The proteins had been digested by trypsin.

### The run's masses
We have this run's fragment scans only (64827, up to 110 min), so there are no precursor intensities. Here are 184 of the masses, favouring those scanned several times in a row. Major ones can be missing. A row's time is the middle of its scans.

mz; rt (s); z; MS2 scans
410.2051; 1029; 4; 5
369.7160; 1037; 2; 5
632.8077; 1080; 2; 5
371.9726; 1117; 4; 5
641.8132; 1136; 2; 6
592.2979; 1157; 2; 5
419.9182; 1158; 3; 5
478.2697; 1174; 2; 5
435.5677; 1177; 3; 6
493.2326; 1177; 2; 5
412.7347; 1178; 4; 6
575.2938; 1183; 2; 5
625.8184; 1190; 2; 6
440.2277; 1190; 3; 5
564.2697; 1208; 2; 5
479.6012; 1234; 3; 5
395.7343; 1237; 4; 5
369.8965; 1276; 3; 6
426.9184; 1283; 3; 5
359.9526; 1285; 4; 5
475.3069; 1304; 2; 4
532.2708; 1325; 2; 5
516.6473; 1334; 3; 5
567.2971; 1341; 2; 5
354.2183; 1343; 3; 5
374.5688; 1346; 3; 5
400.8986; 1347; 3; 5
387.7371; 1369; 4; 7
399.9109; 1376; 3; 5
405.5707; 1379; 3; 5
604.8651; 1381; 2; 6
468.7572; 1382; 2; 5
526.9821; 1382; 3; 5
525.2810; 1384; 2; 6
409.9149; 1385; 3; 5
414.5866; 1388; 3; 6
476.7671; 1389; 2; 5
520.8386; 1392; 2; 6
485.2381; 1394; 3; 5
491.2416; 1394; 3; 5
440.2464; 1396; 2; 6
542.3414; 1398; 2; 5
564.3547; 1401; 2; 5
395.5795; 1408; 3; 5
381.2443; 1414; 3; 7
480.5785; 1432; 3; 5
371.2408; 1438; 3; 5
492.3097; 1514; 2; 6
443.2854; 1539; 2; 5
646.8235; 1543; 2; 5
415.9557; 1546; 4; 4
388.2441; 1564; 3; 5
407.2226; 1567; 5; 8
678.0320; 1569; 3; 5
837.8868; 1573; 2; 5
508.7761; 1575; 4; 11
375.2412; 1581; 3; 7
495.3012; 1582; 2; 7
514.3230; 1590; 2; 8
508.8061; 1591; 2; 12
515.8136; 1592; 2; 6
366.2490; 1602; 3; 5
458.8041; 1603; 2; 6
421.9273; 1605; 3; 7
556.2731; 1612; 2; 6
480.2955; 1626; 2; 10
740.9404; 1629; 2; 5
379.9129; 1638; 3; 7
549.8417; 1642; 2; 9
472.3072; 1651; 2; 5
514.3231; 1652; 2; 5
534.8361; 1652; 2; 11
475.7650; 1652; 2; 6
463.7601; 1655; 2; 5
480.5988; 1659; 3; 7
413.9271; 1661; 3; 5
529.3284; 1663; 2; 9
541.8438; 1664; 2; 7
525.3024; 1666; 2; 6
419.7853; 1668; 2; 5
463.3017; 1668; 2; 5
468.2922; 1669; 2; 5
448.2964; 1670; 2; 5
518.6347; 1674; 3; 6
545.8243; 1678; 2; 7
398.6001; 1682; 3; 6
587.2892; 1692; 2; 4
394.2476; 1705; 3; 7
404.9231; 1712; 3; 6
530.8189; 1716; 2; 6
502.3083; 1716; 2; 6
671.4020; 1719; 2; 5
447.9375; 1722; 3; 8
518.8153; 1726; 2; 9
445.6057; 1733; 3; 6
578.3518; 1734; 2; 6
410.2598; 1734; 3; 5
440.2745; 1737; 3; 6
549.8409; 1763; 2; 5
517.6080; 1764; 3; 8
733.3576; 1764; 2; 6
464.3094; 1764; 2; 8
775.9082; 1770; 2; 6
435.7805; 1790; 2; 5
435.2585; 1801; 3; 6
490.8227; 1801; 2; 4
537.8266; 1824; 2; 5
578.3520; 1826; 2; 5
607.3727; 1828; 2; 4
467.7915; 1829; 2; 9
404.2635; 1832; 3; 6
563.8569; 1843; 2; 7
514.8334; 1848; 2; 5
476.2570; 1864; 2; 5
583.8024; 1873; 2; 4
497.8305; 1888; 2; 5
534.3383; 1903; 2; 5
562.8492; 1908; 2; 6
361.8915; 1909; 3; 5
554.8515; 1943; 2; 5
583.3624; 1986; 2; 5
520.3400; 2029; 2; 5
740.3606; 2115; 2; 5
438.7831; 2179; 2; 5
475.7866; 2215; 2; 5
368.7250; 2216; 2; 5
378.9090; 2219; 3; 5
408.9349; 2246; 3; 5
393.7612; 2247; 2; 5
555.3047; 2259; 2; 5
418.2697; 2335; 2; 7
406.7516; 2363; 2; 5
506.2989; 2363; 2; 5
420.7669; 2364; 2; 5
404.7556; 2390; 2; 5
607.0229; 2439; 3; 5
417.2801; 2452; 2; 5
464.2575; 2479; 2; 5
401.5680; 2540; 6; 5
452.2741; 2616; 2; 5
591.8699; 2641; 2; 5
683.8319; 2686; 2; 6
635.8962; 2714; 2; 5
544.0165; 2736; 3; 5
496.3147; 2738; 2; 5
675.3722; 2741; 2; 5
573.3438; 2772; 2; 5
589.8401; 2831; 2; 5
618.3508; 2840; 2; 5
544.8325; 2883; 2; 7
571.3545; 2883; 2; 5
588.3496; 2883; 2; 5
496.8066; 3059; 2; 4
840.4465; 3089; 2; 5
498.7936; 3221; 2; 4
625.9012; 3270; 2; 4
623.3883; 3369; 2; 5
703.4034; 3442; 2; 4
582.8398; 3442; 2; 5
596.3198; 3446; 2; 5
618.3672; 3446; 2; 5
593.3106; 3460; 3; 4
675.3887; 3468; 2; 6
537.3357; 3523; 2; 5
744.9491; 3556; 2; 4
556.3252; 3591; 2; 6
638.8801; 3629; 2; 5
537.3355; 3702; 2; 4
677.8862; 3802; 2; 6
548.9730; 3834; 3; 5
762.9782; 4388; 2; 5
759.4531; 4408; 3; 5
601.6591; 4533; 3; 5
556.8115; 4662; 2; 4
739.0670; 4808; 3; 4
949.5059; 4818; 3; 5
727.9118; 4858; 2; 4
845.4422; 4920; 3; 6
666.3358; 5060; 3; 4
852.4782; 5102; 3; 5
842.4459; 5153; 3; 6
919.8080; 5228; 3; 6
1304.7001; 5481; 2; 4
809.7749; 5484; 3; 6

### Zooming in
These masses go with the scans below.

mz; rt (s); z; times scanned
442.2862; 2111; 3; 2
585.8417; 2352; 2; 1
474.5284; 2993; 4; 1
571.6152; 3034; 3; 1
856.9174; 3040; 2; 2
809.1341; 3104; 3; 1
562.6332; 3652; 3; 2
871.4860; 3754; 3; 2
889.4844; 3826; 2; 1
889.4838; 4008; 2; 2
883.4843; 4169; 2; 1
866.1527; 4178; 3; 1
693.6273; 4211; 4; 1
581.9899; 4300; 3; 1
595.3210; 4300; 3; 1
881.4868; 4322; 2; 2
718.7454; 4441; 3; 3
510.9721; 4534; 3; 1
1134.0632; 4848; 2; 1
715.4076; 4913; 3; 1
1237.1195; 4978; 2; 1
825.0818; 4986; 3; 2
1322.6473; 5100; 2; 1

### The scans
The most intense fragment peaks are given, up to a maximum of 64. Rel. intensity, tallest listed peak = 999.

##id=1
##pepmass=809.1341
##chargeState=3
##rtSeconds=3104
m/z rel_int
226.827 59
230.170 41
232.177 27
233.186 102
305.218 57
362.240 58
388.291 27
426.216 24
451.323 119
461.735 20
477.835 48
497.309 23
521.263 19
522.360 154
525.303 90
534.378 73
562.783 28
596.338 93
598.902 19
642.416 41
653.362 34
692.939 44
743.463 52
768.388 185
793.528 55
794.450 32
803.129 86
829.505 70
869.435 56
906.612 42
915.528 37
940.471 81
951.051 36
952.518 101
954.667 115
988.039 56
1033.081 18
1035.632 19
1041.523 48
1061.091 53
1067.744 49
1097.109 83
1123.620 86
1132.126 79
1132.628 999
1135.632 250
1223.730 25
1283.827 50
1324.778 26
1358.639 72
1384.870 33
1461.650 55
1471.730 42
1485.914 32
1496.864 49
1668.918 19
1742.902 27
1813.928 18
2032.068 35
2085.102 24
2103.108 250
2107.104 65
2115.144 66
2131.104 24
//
Possible identities:
1. [TMTpro]-GYAGDTATTSEIK[TMTpro]AK[TMTpro] (high, 90%)
Peak assignments:
cleaved tag: 305.218
b1+: 362.240
y1+: 451.323
y3++: 477.835
a2+: 497.309
y2+: 522.360
b2+: 525.303
y4++: 534.378
b3+: 596.338
y5++: 598.902
y6++: 642.416
b4+: 653.362
y7++: 692.939
y8++: 743.463
b5+: 768.388
parent-H2O+++: 803.129
y10++: 829.505
b6+: 869.435
y12++: 915.528
b7+: 940.471
y13++: 951.051
b13++: 952.518
y3+: 954.667
b14++: 988.039
b8+: 1041.523
y4+: 1067.744
y6+: 1283.827
b11+: 1358.639
y7+: 1384.870
b12+: 1471.730
y8+: 1485.914

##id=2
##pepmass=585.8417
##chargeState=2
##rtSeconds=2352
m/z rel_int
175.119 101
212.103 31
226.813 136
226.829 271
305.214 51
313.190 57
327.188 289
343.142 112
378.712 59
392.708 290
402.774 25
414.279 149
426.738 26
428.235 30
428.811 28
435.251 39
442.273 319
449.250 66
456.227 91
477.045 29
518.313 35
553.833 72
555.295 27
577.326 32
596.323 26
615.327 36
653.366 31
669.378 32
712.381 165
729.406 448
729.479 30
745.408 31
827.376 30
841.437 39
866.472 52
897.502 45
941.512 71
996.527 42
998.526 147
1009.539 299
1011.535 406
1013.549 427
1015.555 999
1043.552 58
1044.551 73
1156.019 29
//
Possible identities:
1. [TMTpro]-HPNMLVR (high, 95%)
Peak assignments:
y1+: 175.119
cleaved tag: 305.214
int PNM: 343.142
b4++: 392.708
a1+: 414.279
b1+: 442.273
b5++: 449.250
int PNML: 456.227
y4+: 518.313
int PNMLV: 555.295
parent-NH3++: 577.326
y5-NH3+: 615.327
b3+: 653.366
y6-NH3+: 712.381
y6+: 729.406
b5+: 897.502

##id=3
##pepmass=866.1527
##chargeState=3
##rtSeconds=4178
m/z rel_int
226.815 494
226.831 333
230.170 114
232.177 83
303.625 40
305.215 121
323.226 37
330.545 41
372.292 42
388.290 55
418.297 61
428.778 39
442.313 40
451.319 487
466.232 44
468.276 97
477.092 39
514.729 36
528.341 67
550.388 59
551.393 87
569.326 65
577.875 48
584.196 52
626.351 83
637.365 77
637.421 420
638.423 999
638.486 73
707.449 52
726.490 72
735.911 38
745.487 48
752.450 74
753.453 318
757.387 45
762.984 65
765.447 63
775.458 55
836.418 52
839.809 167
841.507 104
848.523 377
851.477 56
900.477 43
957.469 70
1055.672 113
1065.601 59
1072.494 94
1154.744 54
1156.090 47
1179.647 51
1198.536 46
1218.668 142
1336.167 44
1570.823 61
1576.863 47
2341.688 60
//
Possible identities:
1. [TMTpro]-YTGMEADGSLLVGDK[TMTpro]K[TMTpro] (very high, 99%)
Peak assignments:
cleaved tag: 305.215
y2++: 442.313
y1+: 451.319
b1+: 468.276
y4++: 528.341
b2+: 569.326
y5++: 577.875
b3+: 626.351
b4+: 757.387
y9++: 762.984
b6+: 957.469
y4+: 1055.672
b7+: 1072.494
y5+: 1154.744
b9-H2O+: 1198.536

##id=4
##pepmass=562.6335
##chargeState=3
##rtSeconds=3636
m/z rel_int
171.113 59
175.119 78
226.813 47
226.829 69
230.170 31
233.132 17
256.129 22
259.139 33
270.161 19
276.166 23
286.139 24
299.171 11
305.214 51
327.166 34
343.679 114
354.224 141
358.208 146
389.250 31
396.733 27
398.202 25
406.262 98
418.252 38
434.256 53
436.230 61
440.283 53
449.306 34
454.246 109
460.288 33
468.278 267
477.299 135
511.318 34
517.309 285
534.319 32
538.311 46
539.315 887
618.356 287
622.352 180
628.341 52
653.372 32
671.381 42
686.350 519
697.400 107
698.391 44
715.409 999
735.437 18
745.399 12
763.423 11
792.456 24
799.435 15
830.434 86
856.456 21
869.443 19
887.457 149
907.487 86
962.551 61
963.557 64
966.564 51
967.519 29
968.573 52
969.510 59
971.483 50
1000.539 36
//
Possible identities:
1. [TMTpro]-YAM[Oxidation]IGDPTGALTR (very high, 99%)
Peak assignments:
int IG: 171.113
y1+: 175.119
int PTG: 256.129
y2-NH3+: 259.139
y2+: 276.166
int IGD: 286.139
cleaved tag: 305.214
int PTGA: 327.166
y7++: 358.208
y3+: 389.250
a1+: 440.283
y4+: 460.288
b1+: 468.278
a2+: 511.318
y5+: 517.309
b2+: 539.315
y6+: 618.356
b3-CH4SO+: 622.352
b3+: 686.350
y7-H2O+: 697.400
y7+: 715.409
b4-CH4SO+: 735.437
b5-CH4SO+: 792.456
b4+: 799.435
y8+: 830.434
b5+: 856.456
y9-H2O+: 869.443
y9+: 887.457
b6-CH4SO+: 907.487
b6+: 971.483
y10+: 1000.539

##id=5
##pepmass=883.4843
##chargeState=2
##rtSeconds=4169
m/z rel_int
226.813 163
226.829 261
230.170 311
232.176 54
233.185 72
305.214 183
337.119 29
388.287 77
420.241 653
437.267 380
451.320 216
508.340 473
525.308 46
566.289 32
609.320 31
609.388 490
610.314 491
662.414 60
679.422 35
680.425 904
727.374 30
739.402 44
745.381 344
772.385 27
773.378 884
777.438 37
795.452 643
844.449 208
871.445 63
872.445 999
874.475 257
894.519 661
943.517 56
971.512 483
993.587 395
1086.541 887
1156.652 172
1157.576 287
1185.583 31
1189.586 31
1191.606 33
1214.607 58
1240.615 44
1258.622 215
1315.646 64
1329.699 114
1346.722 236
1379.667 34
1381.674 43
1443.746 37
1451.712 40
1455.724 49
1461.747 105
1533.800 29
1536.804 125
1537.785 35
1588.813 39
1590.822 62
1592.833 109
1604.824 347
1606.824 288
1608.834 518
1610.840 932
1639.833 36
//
Possible identities:
1. [TMTpro]-DW[Trp->Kynurenin]YVVDATGK[TMTpro] (high, 90%)
Peak assignments:
cleaved tag: 305.214
b1+: 420.241
y1+: 451.320
y2+: 508.340
y3+: 609.388
b2+: 610.314
y4-H2O+: 662.414
y4+: 680.425
a3+: 745.381
b3+: 773.378
y5-H2O+: 777.438
y5+: 795.452
a4+: 844.449
b4+: 872.445
parent-H2O++: 874.475
y6+: 894.519
a5+: 943.517
b5+: 971.512
y7+: 993.587
b6+: 1086.541
y8+: 1156.652
b7+: 1157.576
b8-H2O+: 1240.615
b8+: 1258.622
b9+: 1315.646
y9-NH3+: 1329.699
y9+: 1346.722

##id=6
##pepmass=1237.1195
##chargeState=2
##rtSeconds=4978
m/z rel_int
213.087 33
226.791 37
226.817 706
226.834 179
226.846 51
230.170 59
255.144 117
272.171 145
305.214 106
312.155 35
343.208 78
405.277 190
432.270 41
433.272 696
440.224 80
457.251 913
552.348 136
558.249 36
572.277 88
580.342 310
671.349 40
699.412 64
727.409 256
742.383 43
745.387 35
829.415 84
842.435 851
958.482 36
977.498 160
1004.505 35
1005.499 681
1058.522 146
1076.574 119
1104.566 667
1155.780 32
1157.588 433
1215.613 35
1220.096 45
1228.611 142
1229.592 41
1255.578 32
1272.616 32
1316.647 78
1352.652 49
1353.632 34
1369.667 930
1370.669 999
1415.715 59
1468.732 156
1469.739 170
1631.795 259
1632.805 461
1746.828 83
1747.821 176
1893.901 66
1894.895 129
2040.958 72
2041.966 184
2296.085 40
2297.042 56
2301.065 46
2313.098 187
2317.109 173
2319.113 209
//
Possible identities:
1. [TMTpro]-QFFDYVPDVTQSAVDNAPR (very high, 99%)
Peak assignments:
int PD: 213.087
y2-NH3+: 255.144
y2+: 272.171
cleaved tag: 305.214
int VPD: 312.155
y3+: 343.208
a1+: 405.277
b1+: 433.272
y4-NH3+: 440.224
y4+: 457.251
a2+: 552.348
y5+: 572.277
b2+: 580.342
y6+: 671.349
a3+: 699.412
b3+: 727.409
y7+: 742.383
y8+: 829.415
b4+: 842.435
a5+: 977.498
b5+: 1005.499
y10+: 1058.522
a6+: 1076.574
b6+: 1104.566
y11+: 1157.588
parent-NH3++: 1228.611
y12-NH3+: 1255.578
y12+: 1272.616
b8+: 1316.647
y13-NH3+: 1352.652
y13+: 1369.667
y13+ 13C: 1370.669
b9+: 1415.715
y14+: 1468.732
y14+ 13C: 1469.739
y15+: 1631.795
y15+ 13C: 1632.805
y16+: 1746.828
y17+: 1893.901
y17+ 13C: 1894.895
y18+: 2040.958

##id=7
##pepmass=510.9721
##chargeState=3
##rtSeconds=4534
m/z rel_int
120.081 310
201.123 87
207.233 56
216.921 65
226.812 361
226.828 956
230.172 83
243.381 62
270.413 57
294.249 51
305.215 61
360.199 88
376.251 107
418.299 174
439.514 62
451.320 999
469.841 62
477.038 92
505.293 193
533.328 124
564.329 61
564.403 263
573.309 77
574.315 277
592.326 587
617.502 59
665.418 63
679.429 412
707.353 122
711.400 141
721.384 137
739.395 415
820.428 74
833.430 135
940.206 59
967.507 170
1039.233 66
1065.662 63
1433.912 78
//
Possible identities:
1. [TMTpro]-AESFIDLK[TMTpro] (very high, 99%)
Peak assignments:
immonium F: 120.081
cleaved tag: 305.215
b1+: 376.251
y1+: 451.320
b2+: 505.293
a3+: 564.329
y2+: 564.403
b3-H2O+: 574.315
b3+: 592.326
y3+: 679.429
a4+: 711.400
b4-H2O+: 721.384
b4+: 739.395
b6+: 967.507

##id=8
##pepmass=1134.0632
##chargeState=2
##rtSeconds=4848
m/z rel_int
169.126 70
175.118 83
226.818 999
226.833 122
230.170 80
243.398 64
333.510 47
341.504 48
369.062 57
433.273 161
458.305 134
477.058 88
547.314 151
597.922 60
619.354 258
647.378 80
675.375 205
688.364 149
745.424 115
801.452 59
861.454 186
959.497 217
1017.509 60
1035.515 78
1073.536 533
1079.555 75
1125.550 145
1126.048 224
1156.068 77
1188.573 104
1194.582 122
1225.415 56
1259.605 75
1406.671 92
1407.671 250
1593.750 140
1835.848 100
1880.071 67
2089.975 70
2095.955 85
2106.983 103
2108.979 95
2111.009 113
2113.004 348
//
Possible identities:
1. [TMTpro]-QNQWFADNPGMSELGLR (very high, 99%)
Peak assignments:
y1+: 175.118
b1+: 433.273
y4+: 458.305
b2+: 547.314
a3+: 647.378
b3+: 675.375
b4+: 861.454
y9+: 959.497
y10+: 1073.536
b6+: 1079.555
parent-NH3++: 1125.550
parent-NH3++ 13C: 1126.048
y11+: 1188.573
b7+: 1194.582
y12+: 1259.605
y13+: 1406.671
b11+: 1593.750

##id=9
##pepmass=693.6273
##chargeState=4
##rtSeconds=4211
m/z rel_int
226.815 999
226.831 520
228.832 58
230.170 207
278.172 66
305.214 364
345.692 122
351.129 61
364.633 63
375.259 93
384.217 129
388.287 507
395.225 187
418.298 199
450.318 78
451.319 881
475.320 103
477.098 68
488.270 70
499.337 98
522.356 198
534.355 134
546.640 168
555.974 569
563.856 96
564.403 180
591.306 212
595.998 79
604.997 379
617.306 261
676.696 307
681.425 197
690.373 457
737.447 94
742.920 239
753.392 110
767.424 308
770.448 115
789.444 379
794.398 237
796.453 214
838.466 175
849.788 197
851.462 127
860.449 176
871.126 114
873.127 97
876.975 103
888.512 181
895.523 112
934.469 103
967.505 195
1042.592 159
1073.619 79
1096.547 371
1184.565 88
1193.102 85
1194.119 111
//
Possible identities:
1. [TMTpro]-LGYEAEEHK[TMTpro]FVDFM[Oxidation]K[TMTpro] (very high, 99%)
Peak assignments:
cleaved tag: 305.214
b1+: 418.298
y1+: 451.319
b2+: 475.320
y2-CH4SO+: 534.355
b9+++: 555.974
b10+++: 604.997
b8++: 617.306
y3-CH4SO+: 681.425
b4+: 767.424
y4-CH4SO+: 796.453
b5+: 838.466
y4+: 860.449
y5-CH4SO+: 895.523
b6+: 967.505
y6-CH4SO+: 1042.592
b7+: 1096.547

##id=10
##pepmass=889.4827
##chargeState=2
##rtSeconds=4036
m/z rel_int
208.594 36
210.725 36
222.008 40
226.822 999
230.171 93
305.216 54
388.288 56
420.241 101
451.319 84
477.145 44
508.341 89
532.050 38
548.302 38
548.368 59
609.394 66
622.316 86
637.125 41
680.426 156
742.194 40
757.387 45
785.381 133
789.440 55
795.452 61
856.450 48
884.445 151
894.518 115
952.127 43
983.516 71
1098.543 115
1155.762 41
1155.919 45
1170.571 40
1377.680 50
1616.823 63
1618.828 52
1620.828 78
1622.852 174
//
Against scan 5, this peptide measures about 12.00 Da heavier. The peaks in common include that scan's b1+, y1+, y2+, y3+, y4+, y5+ and y6+. Shifted by that mass: that scan's b2+ to 622.316, b3+ to 785.381, b4+ to 884.445, b5+ to 983.516, b6+ to 1098.543.
Possible identities:
1. [TMTpro]-DW[Oxidation]YVVDATGK[TMTpro] (high, 90%)
Peak assignments:
cleaved tag: 305.216
b1+: 420.241
y1+: 451.319
y2+: 508.341
y3+: 609.394
b2+: 622.316
y4+: 680.426
a3+: 757.387
b3+: 785.381
y5+: 795.452
a4+: 856.450
b4+: 884.445
y6+: 894.518
b5+: 983.516
b6+: 1098.543

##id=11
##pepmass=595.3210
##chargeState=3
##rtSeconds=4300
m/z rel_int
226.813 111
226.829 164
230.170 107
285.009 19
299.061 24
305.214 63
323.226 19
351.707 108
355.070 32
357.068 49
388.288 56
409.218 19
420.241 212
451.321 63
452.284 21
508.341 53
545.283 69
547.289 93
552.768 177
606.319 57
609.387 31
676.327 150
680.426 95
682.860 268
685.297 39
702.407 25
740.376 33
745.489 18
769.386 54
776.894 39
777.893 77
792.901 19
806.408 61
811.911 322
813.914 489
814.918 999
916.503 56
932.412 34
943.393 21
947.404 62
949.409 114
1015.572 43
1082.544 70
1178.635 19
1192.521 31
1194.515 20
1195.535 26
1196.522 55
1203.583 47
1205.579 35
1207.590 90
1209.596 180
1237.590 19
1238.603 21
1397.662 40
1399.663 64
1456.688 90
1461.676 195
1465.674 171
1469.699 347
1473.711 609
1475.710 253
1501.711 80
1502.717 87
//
Possible identities: unidentified

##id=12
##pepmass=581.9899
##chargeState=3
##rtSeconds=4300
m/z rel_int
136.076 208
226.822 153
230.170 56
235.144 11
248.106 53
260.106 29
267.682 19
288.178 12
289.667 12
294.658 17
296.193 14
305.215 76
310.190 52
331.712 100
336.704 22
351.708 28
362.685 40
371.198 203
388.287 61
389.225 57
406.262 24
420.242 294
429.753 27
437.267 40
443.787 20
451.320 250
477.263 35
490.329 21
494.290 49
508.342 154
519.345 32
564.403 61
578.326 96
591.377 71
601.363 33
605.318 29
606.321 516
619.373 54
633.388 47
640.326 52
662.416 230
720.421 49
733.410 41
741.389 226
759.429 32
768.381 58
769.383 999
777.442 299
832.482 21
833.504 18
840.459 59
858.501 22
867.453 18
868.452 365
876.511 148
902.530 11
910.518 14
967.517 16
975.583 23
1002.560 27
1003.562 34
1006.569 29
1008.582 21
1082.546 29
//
Compared with scan 5, this peptide measures about 22.01 Da lighter. Recurring here: scan 5's b1+, y1+ and y2+.
Possible identities:
1. [TMTpro]-DWYVVDAT[Dehydrated]GK[TMTpro] (high, 90%)
Peak assignments:
immonium Y: 136.076
y3++: 296.193
cleaved tag: 305.215
y4++: 331.712
y5++: 389.225
b1+: 420.242
y6-H2O++: 429.753
y1+: 451.320
y2-H2O+: 490.329
y2+: 508.342
a2+: 578.326
y3+: 591.377
b2+: 606.321
y4+: 662.416
a3+: 741.389
y5-H2O+: 759.429
b3+: 769.383
y5+: 777.442
a4+: 840.459
y6-H2O+: 858.501
b4+: 868.452
y6+: 876.511
b5+: 967.517
y7+: 975.583
b6+: 1082.546

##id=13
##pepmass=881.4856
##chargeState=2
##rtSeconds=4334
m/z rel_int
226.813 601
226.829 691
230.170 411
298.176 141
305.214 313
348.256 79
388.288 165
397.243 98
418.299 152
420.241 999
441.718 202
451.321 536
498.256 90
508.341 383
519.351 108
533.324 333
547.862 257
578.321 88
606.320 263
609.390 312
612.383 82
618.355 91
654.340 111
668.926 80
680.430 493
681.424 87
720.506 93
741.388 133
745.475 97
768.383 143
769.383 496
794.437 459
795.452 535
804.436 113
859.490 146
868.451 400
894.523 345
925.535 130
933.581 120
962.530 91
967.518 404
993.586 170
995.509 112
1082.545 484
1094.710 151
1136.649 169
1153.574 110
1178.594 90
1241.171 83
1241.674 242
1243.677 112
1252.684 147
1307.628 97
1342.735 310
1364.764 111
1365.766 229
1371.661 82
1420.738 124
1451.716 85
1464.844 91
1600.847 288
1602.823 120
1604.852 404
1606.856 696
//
Against scan 5, this peptide measures about 4.00 Da lighter. Shared peaks include that scan's b1+, y1+, y2+, y3+, y4+, y5+, y6+ and y7+. Moved by the same mass: scan 5's b2+ to 606.320, b3+ to 769.383, b4+ to 868.451, b5+ to 967.518, b6+ to 1082.545.
Possible identities:
1. [TMTpro]-DWYVVDATGK[TMTpro] (very high, 99%)
Peak assignments:
cleaved tag: 305.214
b1+: 420.241
y1+: 451.321
y2+: 508.341
a2+: 578.321
b2+: 606.320
y3+: 609.390
y4+: 680.430
a3+: 741.388
b3+: 769.383
y5+: 795.452
b4+: 868.451
y6+: 894.523
b5+: 967.518
y7+: 993.586
b6+: 1082.545
b7+: 1153.574
y9+: 1342.735
Likely also present: [TMTpro]-LDFNPATDELEGPK[TMTpro]GK[TMTpro] (3+, m/z 881.83): b2+ 533.324, b4+ 794.437, b6+ 962.530, y5+ 1094.710, b8+ 1178.594

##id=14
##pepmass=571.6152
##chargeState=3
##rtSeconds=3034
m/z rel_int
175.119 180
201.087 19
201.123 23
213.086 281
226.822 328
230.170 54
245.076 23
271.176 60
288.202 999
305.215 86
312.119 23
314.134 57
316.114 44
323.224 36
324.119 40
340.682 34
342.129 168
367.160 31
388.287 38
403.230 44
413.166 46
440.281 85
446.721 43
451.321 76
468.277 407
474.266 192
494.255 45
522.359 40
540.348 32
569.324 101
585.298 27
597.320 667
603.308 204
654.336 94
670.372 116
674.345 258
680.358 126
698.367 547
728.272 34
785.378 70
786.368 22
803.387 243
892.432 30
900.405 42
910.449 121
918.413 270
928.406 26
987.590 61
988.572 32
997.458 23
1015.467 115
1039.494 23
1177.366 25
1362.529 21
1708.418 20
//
Possible identities:
1. [TMTpro]-YETPDEAEADIR (very high, 99%)
Peak assignments:
y1+: 175.119
int EA: 201.087
int PD: 213.086
int DE: 245.076
y2-NH3+: 271.176
y2+: 288.202
cleaved tag: 305.215
int TPD: 314.134
int DEA: 316.114
int PDE-H2O: 324.119
int PDE: 342.129
y3+: 403.230
int PDEA: 413.166
a1+: 440.281
b1+: 468.277
y4+: 474.266
a2+: 569.324
y5-H2O+: 585.298
b2+: 597.320
y5+: 603.308
a3+: 670.372
y6+: 674.345
b3-H2O+: 680.358
b3+: 698.367
y7-H2O+: 785.378
y7-NH3+: 786.368
y7+: 803.387
b5-H2O+: 892.432
y8-H2O+: 900.405
b5+: 910.449
y8+: 918.413
y9-H2O+: 997.458
y9+: 1015.467
b6+: 1039.494

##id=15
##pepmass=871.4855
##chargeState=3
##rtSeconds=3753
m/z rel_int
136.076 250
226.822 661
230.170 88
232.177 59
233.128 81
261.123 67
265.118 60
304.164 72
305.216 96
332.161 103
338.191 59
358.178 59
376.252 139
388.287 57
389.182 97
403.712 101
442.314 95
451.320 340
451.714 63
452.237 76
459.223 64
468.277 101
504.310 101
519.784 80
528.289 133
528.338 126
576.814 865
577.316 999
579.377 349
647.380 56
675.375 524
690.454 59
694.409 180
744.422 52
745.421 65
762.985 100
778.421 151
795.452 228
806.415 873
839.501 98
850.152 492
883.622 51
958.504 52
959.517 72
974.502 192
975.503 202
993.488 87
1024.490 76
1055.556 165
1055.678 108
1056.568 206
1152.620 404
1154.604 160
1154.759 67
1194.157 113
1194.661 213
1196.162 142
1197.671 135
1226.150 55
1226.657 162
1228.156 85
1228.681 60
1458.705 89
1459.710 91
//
Compared with scan 3, the neutral mass is about 16.00 Da heavier. Shared peaks include scan 3's b1+, y1+, y2++, y4+, y4++ and y9++.
Possible identities:
1. [TMTpro]-YTGM[Oxidation]EADGSLLVGDK[TMTpro]K[TMTpro] (high, 90%)
Peak assignments:
immonium Y: 136.076
cleaved tag: 305.216
y2++: 442.314
y1+: 451.320
b1+: 468.277
y4++: 528.338
y9++: 762.985
parent-CH4SO+++: 850.152
y2+: 883.622
b7-CH4SO+: 1024.490
y4+: 1055.678
b11+: 1458.705
b11+ 13C: 1459.710
Likely also present: [TMTpro]-AQGNMPAYGYTPPYTDGAK[TMTpro] (3+, m/z 870.77): b2+ 504.310, y3+ 579.377, b4+ 675.375, y4+ 694.409, y5+ 795.452, b5+ 806.415, b7+ 974.502, y8+ 1152.620

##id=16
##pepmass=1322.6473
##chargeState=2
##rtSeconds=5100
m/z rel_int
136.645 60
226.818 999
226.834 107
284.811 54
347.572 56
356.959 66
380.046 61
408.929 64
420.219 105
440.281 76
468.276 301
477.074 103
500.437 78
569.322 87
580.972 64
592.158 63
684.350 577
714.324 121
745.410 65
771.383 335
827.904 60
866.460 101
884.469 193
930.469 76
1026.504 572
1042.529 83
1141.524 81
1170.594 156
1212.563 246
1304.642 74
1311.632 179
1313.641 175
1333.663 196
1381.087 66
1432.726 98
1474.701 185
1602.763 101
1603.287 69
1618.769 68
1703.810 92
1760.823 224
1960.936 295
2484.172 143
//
Possible identities:
1. [TMTpro]-YTDSIGTQYVADQLAMYASSR (very high, 99%)
Peak assignments:
y4+: 420.219
a1+: 440.281
b1+: 468.276
b2+: 569.322
b3+: 684.350
y6+: 714.324
b4+: 771.383
b5-H2O+: 866.460
b5+: 884.469
y9+: 1026.504
b7+: 1042.529
y10+: 1141.524
b8+: 1170.594
y11+: 1212.563
y12+: 1311.632
parent-H2O++: 1313.641
b9+: 1333.663
b10+: 1432.726
y13+: 1474.701
y14+: 1602.763
b12+: 1618.769
y15+: 1703.810
y16+: 1760.823
y18+: 1960.936

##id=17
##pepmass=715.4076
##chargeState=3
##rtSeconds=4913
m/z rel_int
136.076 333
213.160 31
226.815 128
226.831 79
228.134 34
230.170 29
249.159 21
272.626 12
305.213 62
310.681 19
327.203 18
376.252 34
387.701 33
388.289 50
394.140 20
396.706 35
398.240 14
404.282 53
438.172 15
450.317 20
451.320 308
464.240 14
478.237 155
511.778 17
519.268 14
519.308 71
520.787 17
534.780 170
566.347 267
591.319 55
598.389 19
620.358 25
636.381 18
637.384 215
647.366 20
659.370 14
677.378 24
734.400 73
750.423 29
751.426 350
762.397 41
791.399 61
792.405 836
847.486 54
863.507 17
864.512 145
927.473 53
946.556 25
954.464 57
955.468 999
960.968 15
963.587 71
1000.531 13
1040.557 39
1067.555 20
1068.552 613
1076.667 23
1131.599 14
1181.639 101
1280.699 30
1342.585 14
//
Possible identities: unknown

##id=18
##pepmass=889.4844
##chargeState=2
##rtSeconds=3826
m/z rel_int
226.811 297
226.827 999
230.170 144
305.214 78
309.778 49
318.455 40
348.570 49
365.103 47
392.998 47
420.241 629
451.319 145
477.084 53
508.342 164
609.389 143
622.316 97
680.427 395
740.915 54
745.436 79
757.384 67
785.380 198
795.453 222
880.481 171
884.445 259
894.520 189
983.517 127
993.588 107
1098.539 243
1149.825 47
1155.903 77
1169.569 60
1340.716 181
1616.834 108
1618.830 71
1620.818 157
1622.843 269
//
Same precursor as scan 10, but 4 min earlier. The peaks in common include scan 10's b5+, b6+, y1+, y2+, y3+, y4+, y5+ and y6+.
Possible identities:
1. [TMTpro]-DW[Oxidation]YVVDATGK[TMTpro] (high, 90%)
Peak assignments:
cleaved tag: 305.214
b1+: 420.241
y1+: 451.319
y2+: 508.342
y3+: 609.389
b2+: 622.316
y4+: 680.427
a3+: 757.384
b3+: 785.380
y5+: 795.453
parent-H2O++: 880.481
b4+: 884.445
y6+: 894.520
b5+: 983.517
y7+: 993.588
b6+: 1098.539
b7+: 1169.569
y9-H2O+: 1340.716

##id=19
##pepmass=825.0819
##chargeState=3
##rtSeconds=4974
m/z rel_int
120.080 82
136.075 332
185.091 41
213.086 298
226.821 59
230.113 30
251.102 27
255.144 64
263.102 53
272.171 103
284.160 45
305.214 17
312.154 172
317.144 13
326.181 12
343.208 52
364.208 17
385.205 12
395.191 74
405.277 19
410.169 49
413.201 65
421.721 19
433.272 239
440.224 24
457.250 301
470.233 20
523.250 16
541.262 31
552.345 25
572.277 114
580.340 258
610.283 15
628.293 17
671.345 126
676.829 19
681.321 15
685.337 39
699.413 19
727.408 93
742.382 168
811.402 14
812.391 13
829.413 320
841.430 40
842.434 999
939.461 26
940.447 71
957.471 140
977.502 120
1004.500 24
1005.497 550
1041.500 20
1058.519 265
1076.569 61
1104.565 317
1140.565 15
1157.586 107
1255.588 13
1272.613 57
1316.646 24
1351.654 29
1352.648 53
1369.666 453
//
Same neutral mass as scan 6, in a different charge state and at about the same time. Recurring here: that scan's y5+, y6+, y7+, y8+, y10+, y11+, y12+ and y13+.
Possible identities:
1. [TMTpro]-QFFDYVPDVTQSAVDNAPR (very high, 99%)
Peak assignments:
immonium F: 120.080
immonium Y: 136.075
int PD-CO: 185.091
int PD: 213.086
int TQ: 230.113
y2-NH3+: 255.144
int FD: 263.102
y2+: 272.171
cleaved tag: 305.214
int VPD: 312.154
int TQS: 317.144
y3-NH3+: 326.181
y3+: 343.208
a1+: 405.277
int FFD: 410.169
int PDVT: 413.201
b1+: 433.272
y4-NH3+: 440.224
y4+: 457.250
y9-H2O++: 470.233
int PDVTQ: 541.262
a2+: 552.345
y5+: 572.277
b2+: 580.340
y12-NH3++: 628.293
y6+: 671.345
y13-NH3++: 676.829
y13++: 685.337
a3+: 699.413
b3+: 727.408
y7+: 742.382
y8-H2O+: 811.402
y8-NH3+: 812.391
y8+: 829.413
b4+: 842.434
y9-H2O+: 939.461
y9-NH3+: 940.447
y9+: 957.471
a5+: 977.502
b5+: 1005.497
y10-NH3+: 1041.500
y10+: 1058.519
a6+: 1076.569
b6+: 1104.565
y11-NH3+: 1140.565
y11+: 1157.586
y12-NH3+: 1255.588
y12+: 1272.613
b8+: 1316.646
y13-H2O+: 1351.654
y13-NH3+: 1352.648
y13+: 1369.666

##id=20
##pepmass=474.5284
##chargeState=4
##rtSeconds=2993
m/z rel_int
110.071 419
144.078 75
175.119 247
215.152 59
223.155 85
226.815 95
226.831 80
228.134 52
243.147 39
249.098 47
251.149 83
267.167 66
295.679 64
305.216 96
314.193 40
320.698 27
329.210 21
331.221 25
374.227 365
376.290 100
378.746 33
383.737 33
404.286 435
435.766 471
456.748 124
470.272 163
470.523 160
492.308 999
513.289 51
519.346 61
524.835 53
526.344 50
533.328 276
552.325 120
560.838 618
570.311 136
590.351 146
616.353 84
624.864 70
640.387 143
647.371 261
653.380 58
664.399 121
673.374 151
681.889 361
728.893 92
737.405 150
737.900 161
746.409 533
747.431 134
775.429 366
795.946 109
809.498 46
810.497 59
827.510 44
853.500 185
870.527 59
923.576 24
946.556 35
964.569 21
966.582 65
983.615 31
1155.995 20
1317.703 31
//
Possible identities:
1. [TMTpro]-VEGGQHLNVNVLRR (very high, 99%)
Peak assignments:
immonium H: 110.071
y1+: 175.119
int HL-CO: 223.155
int LN: 228.134
int HL: 251.149
cleaved tag: 305.216
y2-NH3+: 314.193
y5-NH3++: 320.698
y5++: 329.210
y2+: 331.221
y9+++: 374.227
a1+: 376.290
y6++: 378.746
b1+: 404.286
y7++: 435.766
b6++: 456.748
parent-NH3++++: 470.272
parent-NH3++++ 13C: 470.523
y8++: 492.308
b7++: 513.289
y4-NH3+: 526.344
b2+: 533.328
y9-NH3++: 552.325
y9++: 560.838
b8++: 570.311
b3+: 590.351
y10-NH3++: 616.353
y10++: 624.864
y5-NH3+: 640.387
b4+: 647.371
y11++: 653.380
y12-NH3++: 673.374
y12++: 681.889
y13-H2O++: 737.405
y13-NH3++: 737.900
y13++: 746.409
a5+: 747.431
b5+: 775.429
y7-NH3+: 853.500
y7+: 870.527
y8-NH3+: 966.582
y8+: 983.615

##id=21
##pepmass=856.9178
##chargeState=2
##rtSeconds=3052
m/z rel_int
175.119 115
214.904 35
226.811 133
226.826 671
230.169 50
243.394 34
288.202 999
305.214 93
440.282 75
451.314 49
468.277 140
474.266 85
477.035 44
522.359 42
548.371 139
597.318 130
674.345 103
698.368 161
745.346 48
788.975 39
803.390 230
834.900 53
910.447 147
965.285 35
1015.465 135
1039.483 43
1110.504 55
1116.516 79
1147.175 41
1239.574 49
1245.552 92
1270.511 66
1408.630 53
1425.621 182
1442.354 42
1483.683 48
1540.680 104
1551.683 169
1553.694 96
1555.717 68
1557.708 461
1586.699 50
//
The same neutral mass as scan 14, at another charge and at about the same time. Shared peaks include that scan's b5+, b6+, y1+, y2+, y4+, y6+, y7+ and y9+.
Possible identities:
1. [TMTpro]-YETPDEAEADIR (very high, 99%)
Peak assignments:
y1+: 175.119
y2+: 288.202
cleaved tag: 305.214
a1+: 440.282
b1+: 468.277
y4+: 474.266
b2+: 597.318
y6+: 674.345
b3+: 698.368
y7+: 803.390
b5+: 910.447
y9+: 1015.465
b6+: 1039.483
y10+: 1116.516
b8+: 1239.574
y11+: 1245.552
b10+: 1425.621

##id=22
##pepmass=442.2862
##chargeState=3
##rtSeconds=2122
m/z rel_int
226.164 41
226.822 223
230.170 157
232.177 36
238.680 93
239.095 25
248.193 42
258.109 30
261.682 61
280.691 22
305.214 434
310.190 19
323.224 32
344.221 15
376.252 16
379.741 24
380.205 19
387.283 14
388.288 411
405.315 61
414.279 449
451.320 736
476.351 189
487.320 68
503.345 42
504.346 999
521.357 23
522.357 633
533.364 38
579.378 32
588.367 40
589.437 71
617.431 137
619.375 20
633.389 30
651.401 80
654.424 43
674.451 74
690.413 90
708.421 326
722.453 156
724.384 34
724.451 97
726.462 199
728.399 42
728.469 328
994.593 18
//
Possible identities:
1. K[TMTpro]AIGEAK[TMTpro] (moderate, 70%)
Peak assignments:
y1++: 226.164
int GEA: 258.109
y2++: 261.682
cleaved tag: 305.214
a1+: 405.315
y1+: 451.320
a2+: 476.351
b2-NH3+: 487.320
b2+: 504.346
y2+: 522.357
a3+: 589.437
b3+: 617.431
y3-H2O+: 633.389
y3+: 651.401
b4+: 674.451
y4-H2O+: 690.413
y4+: 708.421

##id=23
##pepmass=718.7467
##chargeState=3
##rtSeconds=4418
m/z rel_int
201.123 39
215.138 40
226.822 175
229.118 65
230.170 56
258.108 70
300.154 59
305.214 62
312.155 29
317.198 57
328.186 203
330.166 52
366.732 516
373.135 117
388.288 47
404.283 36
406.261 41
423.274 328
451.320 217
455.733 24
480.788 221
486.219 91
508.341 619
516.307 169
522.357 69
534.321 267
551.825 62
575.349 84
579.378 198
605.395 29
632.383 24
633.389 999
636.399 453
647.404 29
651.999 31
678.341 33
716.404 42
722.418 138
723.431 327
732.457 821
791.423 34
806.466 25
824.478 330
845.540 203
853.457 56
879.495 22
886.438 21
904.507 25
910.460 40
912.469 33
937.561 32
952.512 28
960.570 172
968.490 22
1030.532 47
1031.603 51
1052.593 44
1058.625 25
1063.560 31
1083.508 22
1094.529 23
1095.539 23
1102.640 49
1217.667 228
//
Possible identities:
1. [TMTpro]-TGAVVLDAADITSGAGK[TMTpro] (very high, 99%)
Peak assignments:
int LD-CO: 201.123
int IT: 215.138
int LD: 229.118
int DAA: 258.108
int LDA: 300.154
cleaved tag: 305.214
int DIT-H2O: 312.155
int VLD: 328.186
int DIT: 330.166
int DAAD: 373.135
b1+: 406.261
y1+: 451.320
y2+: 508.341
b3-H2O+: 516.307
b3+: 534.321
y3+: 579.378
a4+: 605.395
b4+: 633.389
y4+: 636.399
y5+: 723.431
b5+: 732.457
y6-H2O+: 806.466
y6+: 824.478
b6+: 845.540
y7+: 937.561
b7+: 960.570
b8+: 1031.603
y8+: 1052.593
b9+: 1102.640
b10+: 1217.667

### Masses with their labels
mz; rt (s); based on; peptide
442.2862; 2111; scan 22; K[TMTpro]AIGEAK[TMTpro] (uncertain)
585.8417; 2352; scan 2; [TMTpro]-HPNMLVR
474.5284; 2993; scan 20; [TMTpro]-VEGGQHLNVNVLRR
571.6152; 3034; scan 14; [TMTpro]-YETPDEAEADIR
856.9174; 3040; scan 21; [TMTpro]-YETPDEAEADIR
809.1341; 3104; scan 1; [TMTpro]-GYAGDTATTSEIK[TMTpro]AK[TMTpro]
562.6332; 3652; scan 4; [TMTpro]-YAM[Oxidation]IGDPTGALTR
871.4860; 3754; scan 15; [TMTpro]-YTGM[Oxidation]EADGSLLVGDK[TMTpro]K[TMTpro]
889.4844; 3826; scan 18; [TMTpro]-DW[Oxidation]YVVDATGK[TMTpro]
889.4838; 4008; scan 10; [TMTpro]-DW[Oxidation]YVVDATGK[TMTpro]
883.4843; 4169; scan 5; [TMTpro]-DW[Trp->Kynurenin]YVVDATGK[TMTpro]
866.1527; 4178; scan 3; [TMTpro]-YTGMEADGSLLVGDK[TMTpro]K[TMTpro]
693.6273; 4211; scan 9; [TMTpro]-LGYEAEEHK[TMTpro]FVDFM[Oxidation]K[TMTpro]
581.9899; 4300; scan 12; [TMTpro]-DWYVVDAT[Dehydrated]GK[TMTpro]
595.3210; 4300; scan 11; no label
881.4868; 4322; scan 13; [TMTpro]-DWYVVDATGK[TMTpro]
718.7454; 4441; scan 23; [TMTpro]-TGAVVLDAADITSGAGK[TMTpro]
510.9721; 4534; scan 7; [TMTpro]-AESFIDLK[TMTpro]
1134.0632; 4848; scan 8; [TMTpro]-QNQWFADNPGMSELGLR
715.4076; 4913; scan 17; no label
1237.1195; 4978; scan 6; [TMTpro]-QFFDYVPDVTQSAVDNAPR
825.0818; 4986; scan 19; [TMTpro]-QFFDYVPDVTQSAVDNAPR
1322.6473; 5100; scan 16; [TMTpro]-YTDSIGTQYVADQLAMYASSR